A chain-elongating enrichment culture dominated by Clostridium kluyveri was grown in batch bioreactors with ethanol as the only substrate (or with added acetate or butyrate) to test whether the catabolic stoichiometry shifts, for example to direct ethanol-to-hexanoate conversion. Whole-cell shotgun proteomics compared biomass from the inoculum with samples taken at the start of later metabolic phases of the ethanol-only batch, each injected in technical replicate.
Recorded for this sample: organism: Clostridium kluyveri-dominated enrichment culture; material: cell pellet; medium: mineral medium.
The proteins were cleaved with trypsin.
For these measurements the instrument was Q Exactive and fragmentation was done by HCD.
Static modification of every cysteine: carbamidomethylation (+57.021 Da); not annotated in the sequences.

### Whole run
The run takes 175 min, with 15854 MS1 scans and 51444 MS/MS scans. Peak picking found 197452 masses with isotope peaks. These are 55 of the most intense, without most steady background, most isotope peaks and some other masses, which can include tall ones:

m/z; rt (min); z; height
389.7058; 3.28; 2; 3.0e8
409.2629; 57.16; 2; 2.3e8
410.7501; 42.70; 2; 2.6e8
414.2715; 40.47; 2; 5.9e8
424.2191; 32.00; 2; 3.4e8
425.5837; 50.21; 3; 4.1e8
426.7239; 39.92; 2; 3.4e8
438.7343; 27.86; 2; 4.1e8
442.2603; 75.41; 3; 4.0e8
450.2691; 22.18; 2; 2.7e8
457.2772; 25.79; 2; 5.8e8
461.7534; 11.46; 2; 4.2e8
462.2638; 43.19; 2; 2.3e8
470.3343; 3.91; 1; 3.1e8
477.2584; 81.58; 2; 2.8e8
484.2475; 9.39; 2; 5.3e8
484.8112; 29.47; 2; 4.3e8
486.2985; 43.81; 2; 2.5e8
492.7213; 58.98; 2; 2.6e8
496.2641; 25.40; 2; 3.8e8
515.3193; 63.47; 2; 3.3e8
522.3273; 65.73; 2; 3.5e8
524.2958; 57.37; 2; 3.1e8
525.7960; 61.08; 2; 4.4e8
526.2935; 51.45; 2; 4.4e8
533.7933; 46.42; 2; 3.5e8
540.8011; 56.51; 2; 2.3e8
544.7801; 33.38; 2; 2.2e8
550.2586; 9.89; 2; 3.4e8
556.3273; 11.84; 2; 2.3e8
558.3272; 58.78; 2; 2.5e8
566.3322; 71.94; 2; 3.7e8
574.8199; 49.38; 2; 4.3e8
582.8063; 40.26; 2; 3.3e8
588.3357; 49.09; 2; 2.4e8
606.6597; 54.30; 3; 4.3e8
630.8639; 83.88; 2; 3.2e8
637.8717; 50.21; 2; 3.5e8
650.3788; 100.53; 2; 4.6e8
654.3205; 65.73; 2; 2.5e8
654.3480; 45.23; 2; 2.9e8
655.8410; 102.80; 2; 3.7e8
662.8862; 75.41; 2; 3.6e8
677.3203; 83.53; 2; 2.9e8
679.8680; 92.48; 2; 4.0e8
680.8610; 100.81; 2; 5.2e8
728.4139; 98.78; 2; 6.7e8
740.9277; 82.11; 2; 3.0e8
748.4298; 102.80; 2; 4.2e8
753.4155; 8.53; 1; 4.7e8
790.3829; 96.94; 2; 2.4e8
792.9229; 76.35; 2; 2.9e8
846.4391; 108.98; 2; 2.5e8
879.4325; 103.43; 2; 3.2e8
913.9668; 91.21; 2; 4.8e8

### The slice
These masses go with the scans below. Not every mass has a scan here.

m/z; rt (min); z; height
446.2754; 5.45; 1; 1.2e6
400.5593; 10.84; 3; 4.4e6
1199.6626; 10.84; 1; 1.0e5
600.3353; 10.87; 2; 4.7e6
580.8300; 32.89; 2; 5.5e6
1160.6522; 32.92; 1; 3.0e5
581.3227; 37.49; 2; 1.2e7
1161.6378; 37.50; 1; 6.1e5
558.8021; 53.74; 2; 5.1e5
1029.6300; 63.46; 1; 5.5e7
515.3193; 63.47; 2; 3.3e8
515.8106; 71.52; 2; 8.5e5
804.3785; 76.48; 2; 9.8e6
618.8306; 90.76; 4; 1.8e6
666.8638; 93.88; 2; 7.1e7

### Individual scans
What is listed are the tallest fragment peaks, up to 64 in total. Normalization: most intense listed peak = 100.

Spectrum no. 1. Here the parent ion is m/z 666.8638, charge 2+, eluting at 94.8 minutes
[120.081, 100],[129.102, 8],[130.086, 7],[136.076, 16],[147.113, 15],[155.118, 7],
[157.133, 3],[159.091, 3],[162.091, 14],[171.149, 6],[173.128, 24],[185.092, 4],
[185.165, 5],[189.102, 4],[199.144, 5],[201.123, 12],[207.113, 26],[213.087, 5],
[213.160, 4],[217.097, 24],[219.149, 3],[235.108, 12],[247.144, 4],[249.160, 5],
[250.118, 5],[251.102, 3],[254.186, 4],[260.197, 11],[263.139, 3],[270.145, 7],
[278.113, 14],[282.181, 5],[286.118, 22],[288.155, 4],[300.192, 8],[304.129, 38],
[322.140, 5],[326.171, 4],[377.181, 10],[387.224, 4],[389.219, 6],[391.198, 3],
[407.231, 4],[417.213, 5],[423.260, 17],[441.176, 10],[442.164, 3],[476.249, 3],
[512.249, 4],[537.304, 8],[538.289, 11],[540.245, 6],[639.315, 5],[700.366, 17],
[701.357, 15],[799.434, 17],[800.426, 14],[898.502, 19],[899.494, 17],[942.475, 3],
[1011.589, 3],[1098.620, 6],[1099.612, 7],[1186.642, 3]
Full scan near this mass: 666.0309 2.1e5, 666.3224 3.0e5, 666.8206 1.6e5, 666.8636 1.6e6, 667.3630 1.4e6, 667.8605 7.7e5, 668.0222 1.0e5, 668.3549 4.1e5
Putative IDs:
* FSSIVVYNYIK: 0.99
What each peak is: 120.081 F immonium, 304.129 b(3)-18, 207.113 a(2), 217.097 b(2)-18, 173.128 int. SI-28, 898.502 y(7), 423.260 y(3), 700.366 y(5), 799.434 y(6), 136.076 Y immonium, 147.113 y(1), 278.113 int. YN, 235.108 b(2), 201.123 int. SI, 260.197 y(2), 441.176 int. YNY, 377.181 int. VYN, 129.102 y(1)-18, 537.304 y(4), 300.192 int. SIV, 130.086 y(1)-17, 270.145 int. SSI-18, 171.149 int. VV-28, 1098.620 y(9), 540.245 int. VYNY, 282.181 int. SIV-18, 185.165 int. IV-28, 417.213 b(4)-18, 322.140 b(3), 199.144 int. VV, 250.118 int. YN-28, 213.160 int. IV, 288.155 int. SSI, 387.224 int. SSIV, 1011.589 y(8), 476.249 int. VVYN, 263.139 int. VY, 391.198 int. NYI

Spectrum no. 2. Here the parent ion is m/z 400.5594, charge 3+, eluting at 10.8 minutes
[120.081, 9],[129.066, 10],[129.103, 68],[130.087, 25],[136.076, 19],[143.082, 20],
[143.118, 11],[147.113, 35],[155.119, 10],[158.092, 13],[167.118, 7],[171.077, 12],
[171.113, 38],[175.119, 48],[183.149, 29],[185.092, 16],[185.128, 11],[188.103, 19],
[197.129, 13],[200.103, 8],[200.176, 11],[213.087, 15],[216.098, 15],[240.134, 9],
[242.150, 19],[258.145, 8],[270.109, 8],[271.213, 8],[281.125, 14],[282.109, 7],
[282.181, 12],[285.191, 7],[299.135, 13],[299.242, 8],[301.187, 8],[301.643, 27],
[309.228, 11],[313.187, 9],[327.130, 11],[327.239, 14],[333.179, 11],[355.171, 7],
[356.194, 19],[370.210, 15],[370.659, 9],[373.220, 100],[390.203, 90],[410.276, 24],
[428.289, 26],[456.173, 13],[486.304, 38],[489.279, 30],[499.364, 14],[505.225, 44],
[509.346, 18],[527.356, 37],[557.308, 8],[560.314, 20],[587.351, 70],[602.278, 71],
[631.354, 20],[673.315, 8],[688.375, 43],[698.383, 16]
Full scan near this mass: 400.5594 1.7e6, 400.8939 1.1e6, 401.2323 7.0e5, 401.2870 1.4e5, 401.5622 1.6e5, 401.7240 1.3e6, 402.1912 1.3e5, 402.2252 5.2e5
Putative IDs:
* KVVTVAPDGGEK: 0.99
What each peak is: 390.203 y(4), 602.278 y(6), 129.103 y(1)-18, 505.225 y(5), 527.356 b(5), 147.113 y(1), 301.643 y(6)^2+, 428.289 b(4), 130.087 y(1)-17, 410.276 b(4)-18, 509.346 b(5)-18, 499.364 a(5), 327.239 b(3), 456.173 int. PDGGE, 200.176 a(2), 327.130 int. PDGG, 309.228 b(3)-18, 333.179 y(3), 155.119 b(3)-18^2+, 673.315 y(7), 299.242 a(3), 258.145 y(2)-18, 270.109 int. PDG

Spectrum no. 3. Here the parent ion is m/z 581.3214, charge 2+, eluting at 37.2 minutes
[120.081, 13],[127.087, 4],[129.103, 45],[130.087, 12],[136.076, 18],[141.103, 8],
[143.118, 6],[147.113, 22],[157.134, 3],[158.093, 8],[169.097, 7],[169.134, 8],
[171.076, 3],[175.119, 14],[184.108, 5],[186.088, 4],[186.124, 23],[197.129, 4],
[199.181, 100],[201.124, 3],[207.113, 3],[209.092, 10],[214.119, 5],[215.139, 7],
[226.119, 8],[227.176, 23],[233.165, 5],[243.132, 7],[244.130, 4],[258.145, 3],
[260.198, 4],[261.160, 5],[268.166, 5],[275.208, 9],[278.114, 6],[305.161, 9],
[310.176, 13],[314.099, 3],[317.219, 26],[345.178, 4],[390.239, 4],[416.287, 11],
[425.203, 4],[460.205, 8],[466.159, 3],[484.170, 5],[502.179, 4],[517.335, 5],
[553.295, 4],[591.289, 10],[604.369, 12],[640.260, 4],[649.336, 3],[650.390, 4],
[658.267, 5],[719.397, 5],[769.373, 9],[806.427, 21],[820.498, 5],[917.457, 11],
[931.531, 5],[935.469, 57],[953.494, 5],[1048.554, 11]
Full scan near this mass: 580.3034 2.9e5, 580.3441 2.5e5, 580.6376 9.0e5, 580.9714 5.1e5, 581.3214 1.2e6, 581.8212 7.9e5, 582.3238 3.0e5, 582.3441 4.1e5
Putative IDs:
* IIESN[+0.9840]STVGIK: 0.99
What each peak is: 199.181 a(2), 935.469 y(9), 129.103 y(1)-18, 317.219 y(3), 227.176 b(2), 147.113 y(1), 806.427 y(8), 604.369 y(6), 130.087 y(1)-17, 416.287 y(4), 917.457 y(9)-18, 1048.554 y(10), 215.139 int. IE-28, 243.132 int. IE, 517.335 y(5), 719.397 y(7), 345.178 int. STVG, 260.198 y(2), 258.145 int. TVG, 201.124 int. TV

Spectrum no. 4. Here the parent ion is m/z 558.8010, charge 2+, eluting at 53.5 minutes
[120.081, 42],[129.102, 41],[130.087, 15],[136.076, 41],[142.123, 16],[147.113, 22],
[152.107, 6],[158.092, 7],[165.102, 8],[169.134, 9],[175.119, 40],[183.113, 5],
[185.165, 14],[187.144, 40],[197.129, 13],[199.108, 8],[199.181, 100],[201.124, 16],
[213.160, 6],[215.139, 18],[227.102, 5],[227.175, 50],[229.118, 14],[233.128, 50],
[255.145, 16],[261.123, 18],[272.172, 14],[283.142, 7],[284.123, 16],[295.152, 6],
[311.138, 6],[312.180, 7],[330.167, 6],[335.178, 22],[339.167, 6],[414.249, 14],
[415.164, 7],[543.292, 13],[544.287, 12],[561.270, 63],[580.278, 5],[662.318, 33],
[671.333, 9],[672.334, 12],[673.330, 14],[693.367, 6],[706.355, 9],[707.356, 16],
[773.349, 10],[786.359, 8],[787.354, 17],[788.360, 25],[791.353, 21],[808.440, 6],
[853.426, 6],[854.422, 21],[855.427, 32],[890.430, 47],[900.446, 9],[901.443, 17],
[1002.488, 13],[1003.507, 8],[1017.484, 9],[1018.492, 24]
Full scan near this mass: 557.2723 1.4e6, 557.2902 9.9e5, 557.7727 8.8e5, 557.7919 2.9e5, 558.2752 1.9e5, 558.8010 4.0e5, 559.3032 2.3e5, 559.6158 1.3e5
Putative IDs:
* LLVETPEGMK: 0.99
What each peak is: 199.181 a(2), 561.270 y(5), 227.175 b(2), 890.430 y(8), 129.102 y(1)-18, 662.318 y(6), 147.113 y(1), 335.178 y(3), 791.353 y(7), 261.123 y(2)-17, 284.123 int. PEG, 130.087 y(1)-17, 773.349 y(7)-18, 1003.507 y(9), 415.164 int. PEGM, 330.167 int. VET

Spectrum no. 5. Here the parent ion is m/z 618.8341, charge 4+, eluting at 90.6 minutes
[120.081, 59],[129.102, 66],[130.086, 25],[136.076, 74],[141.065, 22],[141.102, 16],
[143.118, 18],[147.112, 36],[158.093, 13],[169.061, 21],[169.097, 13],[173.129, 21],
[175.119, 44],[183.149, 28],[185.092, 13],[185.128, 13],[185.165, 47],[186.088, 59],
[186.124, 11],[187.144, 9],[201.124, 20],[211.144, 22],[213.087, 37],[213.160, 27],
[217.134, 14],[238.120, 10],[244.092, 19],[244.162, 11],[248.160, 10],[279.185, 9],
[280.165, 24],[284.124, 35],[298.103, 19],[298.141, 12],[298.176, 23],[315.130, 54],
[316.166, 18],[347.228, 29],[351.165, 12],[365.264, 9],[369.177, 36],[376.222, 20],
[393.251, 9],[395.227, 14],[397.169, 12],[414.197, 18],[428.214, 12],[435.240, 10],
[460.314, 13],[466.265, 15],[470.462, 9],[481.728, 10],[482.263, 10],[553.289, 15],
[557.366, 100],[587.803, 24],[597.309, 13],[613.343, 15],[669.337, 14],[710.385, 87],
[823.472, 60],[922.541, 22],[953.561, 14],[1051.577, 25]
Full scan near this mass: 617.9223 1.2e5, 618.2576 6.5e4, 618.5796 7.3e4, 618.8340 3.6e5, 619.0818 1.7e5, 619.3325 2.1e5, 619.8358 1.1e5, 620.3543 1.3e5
Putative IDs:
* VIYVHPTSHASYYPDALPLSLK with an M+1 precursor: 0.90
What each peak is: 557.366 y(5), 710.385 y(13)-18^2+, 136.076 Y immonium, 129.102 y(1)-18, 185.165 a(2), 147.112 y(1), 284.124 int. PDA, 347.228 y(3), 213.160 b(2), 130.086 y(1)-17, 587.803 b(11)-18^2+, 280.165 int. PLS-18, 298.176 int. PLS, 376.222 b(3), 553.289 b(10)^2+, 953.561 y(9), 669.337 b(12)-18^2+, 460.314 y(4), 279.185 y(5)^2+

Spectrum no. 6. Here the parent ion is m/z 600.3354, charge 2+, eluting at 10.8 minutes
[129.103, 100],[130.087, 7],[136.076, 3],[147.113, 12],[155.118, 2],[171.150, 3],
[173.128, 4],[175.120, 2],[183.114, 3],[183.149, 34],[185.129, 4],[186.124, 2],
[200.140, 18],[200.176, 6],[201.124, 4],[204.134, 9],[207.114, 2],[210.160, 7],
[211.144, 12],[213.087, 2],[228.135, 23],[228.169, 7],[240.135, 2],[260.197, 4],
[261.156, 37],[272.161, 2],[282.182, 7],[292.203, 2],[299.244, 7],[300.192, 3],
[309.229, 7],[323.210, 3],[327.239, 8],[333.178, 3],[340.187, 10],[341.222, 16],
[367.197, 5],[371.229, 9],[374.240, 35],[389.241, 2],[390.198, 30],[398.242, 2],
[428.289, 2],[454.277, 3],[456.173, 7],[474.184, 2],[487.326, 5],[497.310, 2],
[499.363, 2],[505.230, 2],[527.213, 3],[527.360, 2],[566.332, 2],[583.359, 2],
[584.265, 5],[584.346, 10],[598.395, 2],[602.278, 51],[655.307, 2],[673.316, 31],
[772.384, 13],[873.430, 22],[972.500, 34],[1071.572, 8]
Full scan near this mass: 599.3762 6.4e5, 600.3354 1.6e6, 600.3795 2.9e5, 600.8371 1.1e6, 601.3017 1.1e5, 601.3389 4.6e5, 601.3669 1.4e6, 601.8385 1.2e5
Same neutral mass as scan 2, at another charge and at about the same time. Recurring here: scan 2's b(4), b(5), y(1), y(3), y(4), y(5), y(6) and y(7).
Putative IDs:
* KVVTVAPDGGEK: 0.98
What each peak is: 129.103 y(1)-18, 602.278 y(6), 972.500 y(10), 673.316 y(7), 390.198 y(4), 873.430 y(9), 772.384 y(8), 147.113 y(1), 211.144 b(2)-17, 371.229 int. VTVA, 327.239 b(3), 1071.572 y(11), 210.160 b(2)-18, 309.229 b(3)-18, 282.182 int. VVT-18, 299.244 a(3), 456.173 int. PDGGE, 130.087 y(1)-17, 228.169 b(2), 200.176 a(2), 584.265 y(6)-18, 173.128 int. VT-28, 201.124 int. VT, 300.192 int. VVT, 183.114 int. VT-18, 333.178 y(3), 505.230 y(5), 598.395 b(6), 428.289 b(4), 213.087 int. PD, 655.307 y(7)-18, 527.360 b(5), 272.161 int. TVA, 499.363 a(5)

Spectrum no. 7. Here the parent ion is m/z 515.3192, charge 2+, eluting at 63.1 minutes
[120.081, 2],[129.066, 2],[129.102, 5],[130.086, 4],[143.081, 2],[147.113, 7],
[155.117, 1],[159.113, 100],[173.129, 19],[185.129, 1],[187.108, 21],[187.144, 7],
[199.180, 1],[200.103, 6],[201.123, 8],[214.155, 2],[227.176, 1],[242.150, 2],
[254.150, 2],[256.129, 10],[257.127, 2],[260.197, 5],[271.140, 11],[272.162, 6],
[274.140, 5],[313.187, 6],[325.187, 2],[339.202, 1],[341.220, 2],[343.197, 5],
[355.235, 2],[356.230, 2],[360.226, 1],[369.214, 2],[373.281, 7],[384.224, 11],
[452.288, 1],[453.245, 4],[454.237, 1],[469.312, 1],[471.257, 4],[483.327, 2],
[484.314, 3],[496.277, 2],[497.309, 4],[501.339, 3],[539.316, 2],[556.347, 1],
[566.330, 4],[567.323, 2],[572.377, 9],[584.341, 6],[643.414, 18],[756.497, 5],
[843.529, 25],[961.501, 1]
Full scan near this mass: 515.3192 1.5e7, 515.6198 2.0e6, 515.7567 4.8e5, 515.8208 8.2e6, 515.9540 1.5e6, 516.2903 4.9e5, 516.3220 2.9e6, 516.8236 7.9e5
Putative IDs:
* SVSLAAQLIK: 0.99
What each peak is: 159.113 a(2), 843.529 y(8), 187.108 b(2), 173.129 int. SL-28, 643.414 y(6), 271.140 int. AAQ, 384.224 int. LAAQ, 256.129 b(3)-18, 572.377 y(5), 201.123 int. SL, 147.113 y(1), 373.281 y(3), 313.187 int. AQL, 200.103 int. AQ, 272.162 int. SLA, 260.197 y(2), 274.140 b(3), 756.497 y(7), 343.197 int. SLAA, 129.102 y(1)-18, 130.086 y(1)-17, 501.339 y(4), 484.314 y(4)-17, 254.150 int. SLA-18, 143.081 int. AA, 242.150 int. QL, 369.214 b(4)-18, 355.235 int. QLI, 483.327 y(4)-18, 214.155 int. QL-28, 185.129 int. LA, 227.176 int. LI, 199.180 int. LI-28

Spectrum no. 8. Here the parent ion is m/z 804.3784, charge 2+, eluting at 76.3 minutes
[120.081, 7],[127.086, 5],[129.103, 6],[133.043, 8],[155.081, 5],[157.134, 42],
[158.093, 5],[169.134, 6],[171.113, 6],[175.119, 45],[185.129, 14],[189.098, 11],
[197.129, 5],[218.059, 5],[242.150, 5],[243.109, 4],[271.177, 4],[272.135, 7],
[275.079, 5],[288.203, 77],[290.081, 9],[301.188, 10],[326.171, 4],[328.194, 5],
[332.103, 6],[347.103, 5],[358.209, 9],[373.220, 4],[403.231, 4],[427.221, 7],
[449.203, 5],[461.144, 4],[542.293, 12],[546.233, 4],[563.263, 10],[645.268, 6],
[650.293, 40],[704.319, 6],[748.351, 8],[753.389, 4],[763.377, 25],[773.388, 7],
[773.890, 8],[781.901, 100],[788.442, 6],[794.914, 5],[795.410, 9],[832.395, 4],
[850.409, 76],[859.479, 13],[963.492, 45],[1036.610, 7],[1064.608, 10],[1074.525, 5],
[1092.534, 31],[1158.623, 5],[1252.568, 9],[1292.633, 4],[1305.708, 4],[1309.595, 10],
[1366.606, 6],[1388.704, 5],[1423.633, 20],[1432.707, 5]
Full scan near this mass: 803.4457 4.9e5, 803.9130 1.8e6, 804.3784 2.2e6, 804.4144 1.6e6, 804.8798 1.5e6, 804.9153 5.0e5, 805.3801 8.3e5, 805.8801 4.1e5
Putative IDs:
* ALGGGCELSLSCDIR: 0.99
What each peak is: 288.203 y(2), 850.409 y(7), 175.119 y(1), 963.492 y(8), 157.134 a(2), 650.293 y(5), 1092.534 y(9), 763.377 y(6), 1423.633 y(13), 185.129 b(2), 1309.595 y(11), 563.263 y(4), 1252.568 y(10), 290.081 int. CE, 133.043 C(cam) immonium, 332.103 int. GGGC, 1366.606 y(12), 171.113 int. LG, 645.268 b(7), 158.093 y(1)-17, 347.103 int. GCE, 275.079 int. GGC, 218.059 int. GC, 242.150 b(3), 1074.525 y(9)-18, 271.177 y(2)-17, 546.233 y(4)-17, 832.395 y(7)-18, 403.231 y(3)

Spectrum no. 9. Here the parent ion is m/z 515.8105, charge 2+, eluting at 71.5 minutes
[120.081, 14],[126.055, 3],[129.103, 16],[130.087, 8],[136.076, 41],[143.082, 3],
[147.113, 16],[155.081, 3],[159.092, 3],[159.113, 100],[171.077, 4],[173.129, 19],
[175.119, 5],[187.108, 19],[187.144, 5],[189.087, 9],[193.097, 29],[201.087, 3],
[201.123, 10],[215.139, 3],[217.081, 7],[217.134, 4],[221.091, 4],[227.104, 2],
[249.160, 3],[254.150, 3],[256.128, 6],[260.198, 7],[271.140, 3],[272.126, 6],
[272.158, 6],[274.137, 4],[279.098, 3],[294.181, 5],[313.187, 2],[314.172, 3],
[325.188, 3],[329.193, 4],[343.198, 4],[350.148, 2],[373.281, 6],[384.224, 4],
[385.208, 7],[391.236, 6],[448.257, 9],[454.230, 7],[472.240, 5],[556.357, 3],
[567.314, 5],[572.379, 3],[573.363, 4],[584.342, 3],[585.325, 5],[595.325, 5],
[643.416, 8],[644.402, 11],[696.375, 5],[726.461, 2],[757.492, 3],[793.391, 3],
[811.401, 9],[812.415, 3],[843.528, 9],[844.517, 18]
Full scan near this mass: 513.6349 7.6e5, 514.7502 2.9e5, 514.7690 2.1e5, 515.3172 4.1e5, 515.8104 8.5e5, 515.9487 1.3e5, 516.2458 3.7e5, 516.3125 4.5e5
Relative to scan 7, this peptide measures about 0.98 Da heavier. Shared peaks include scan 7's b(2), b(3), y(1), y(2) and y(3). Moved by the same mass: that scan's y(5) to 573.363, y(6) to 644.402, y(7) to 757.492, y(8) to 844.517.
Putative IDs:
* SVSLAAQ[+0.9840]LIK: 0.95
What each peak is: 159.113 a(2), 187.108 b(2), 844.517 y(8), 129.103 y(1)-18, 147.113 y(1), 644.402 y(6), 130.087 y(1)-17, 260.198 y(2), 385.208 int. LAAQ[+0.9840], 272.126 int. AAQ[+0.9840], 256.128 b(3)-18, 373.281 y(3), 343.198 int. SLAA, 274.137 b(3), 573.363 y(5), 314.172 int. AQ[+0.9840]L, 757.492 y(7)

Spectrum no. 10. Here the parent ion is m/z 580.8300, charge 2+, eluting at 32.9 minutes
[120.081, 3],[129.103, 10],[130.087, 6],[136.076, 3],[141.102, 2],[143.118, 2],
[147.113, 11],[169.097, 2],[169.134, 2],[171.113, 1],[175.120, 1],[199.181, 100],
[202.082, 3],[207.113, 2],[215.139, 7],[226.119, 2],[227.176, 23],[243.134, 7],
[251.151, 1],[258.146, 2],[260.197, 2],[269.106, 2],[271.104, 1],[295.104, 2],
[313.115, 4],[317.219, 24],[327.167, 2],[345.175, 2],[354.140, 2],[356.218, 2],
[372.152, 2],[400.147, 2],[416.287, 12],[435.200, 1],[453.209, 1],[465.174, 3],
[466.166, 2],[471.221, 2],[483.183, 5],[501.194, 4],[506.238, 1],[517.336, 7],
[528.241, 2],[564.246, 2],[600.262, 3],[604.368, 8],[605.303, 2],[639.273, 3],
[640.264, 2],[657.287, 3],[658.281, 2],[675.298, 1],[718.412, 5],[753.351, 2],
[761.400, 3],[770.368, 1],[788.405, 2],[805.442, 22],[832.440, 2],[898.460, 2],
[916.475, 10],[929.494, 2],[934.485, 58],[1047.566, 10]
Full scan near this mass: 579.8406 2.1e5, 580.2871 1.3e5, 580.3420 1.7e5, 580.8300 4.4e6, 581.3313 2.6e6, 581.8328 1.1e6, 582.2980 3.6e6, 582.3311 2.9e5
Against scan 3, the neutral mass is about 0.98 Da lighter. Recurring here: that scan's b(2), y(1), y(2), y(3), y(4), y(5) and y(6). Shifted by that mass: that scan's y(7) to 718.412, y(8) to 805.442, y(9) to 934.485, y(10) to 1047.566.
Putative IDs:
* IIESNSTVGIK: 0.99
What each peak is: 199.181 a(2), 934.485 y(9), 317.219 y(3), 227.176 b(2), 805.442 y(8), 416.287 y(4), 147.113 y(1), 916.475 y(9)-18, 1047.566 y(10), 129.103 y(1)-18, 604.368 y(6), 517.336 y(5), 243.134 int. IE, 215.139 int. IE-28, 130.087 y(1)-17, 718.412 y(7), 202.082 int. SN, 260.197 y(2), 143.118 int. GI-28, 356.218 b(3), 258.146 int. TVG, 345.175 int. STVG, 171.113 int. GI

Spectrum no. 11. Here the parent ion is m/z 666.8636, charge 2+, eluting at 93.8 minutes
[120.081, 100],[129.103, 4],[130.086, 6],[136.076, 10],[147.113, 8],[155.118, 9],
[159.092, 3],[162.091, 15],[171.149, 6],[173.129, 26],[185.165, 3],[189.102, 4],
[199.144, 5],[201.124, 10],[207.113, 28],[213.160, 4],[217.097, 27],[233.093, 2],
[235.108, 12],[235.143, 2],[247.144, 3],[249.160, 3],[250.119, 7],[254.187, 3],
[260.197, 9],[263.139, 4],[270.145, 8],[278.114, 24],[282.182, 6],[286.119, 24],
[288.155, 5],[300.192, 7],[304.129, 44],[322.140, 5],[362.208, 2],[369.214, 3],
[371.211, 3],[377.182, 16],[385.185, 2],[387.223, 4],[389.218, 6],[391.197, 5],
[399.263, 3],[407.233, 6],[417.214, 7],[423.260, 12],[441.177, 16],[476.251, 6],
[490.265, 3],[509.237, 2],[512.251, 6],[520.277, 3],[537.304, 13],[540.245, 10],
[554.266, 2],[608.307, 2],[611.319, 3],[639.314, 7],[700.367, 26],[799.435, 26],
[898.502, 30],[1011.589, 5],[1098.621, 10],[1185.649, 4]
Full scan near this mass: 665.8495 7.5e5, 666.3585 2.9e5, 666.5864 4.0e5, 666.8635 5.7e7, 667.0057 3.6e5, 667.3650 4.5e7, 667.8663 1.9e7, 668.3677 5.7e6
Same precursor as scan 1. Shared peaks include that scan's y(2), y(3), y(4), y(5), y(6), y(7), y(8) and y(9).
Putative IDs:
* FSSIVVYNYIK: 0.99
What each peak is: 120.081 F immonium, 304.129 b(3)-18, 898.502 y(7), 207.113 a(2), 217.097 b(2)-18, 173.129 int. SI-28, 700.367 y(5), 799.435 y(6), 278.114 int. YN, 441.177 int. YNY, 377.182 int. VYN, 537.304 y(4), 235.108 b(2), 423.260 y(3), 201.124 int. SI, 540.245 int. VYNY, 136.076 Y immonium, 1098.621 y(9), 260.197 y(2), 147.113 y(1), 270.145 int. SSI-18, 300.192 int. SIV, 250.119 int. YN-28, 417.214 b(4)-18, 171.149 int. VV-28, 476.251 int. VVYN, 282.182 int. SIV-18, 130.086 y(1)-17, 1011.589 y(8), 199.144 int. VV, 391.197 int. NYI, 322.140 b(3), 288.155 int. SSI, 1185.649 y(10), 387.223 int. SSIV, 263.139 int. VY, 129.103 y(1)-18, 213.160 int. IV, 520.277 y(4)-17, 185.165 int. IV-28, 399.263 int. SIVV, 235.143 int. VY-28, 362.208 int. VVY

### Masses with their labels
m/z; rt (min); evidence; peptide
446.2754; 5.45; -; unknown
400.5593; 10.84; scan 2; KVVTVAPDGGEK
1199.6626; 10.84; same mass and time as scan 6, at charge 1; KVVTVAPDGGEK
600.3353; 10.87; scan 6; KVVTVAPDGGEK
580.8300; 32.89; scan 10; IIESNSTVGIK
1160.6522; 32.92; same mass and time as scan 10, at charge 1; IIESNSTVGIK
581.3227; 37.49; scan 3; IIESN[+0.9840]STVGIK
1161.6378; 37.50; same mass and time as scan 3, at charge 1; IIESN[+0.9840]STVGIK
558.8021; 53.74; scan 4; LLVETPEGMK
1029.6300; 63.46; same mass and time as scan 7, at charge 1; SVSLAAQLIK
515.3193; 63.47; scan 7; SVSLAAQLIK
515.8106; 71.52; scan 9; SVSLAAQ[+0.9840]LIK
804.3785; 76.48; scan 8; ALGGGCELSLSCDIR
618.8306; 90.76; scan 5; VIYVHPTSHASYYPDALPLSLK with an M+1 precursor
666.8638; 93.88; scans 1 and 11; FSSIVVYNYIK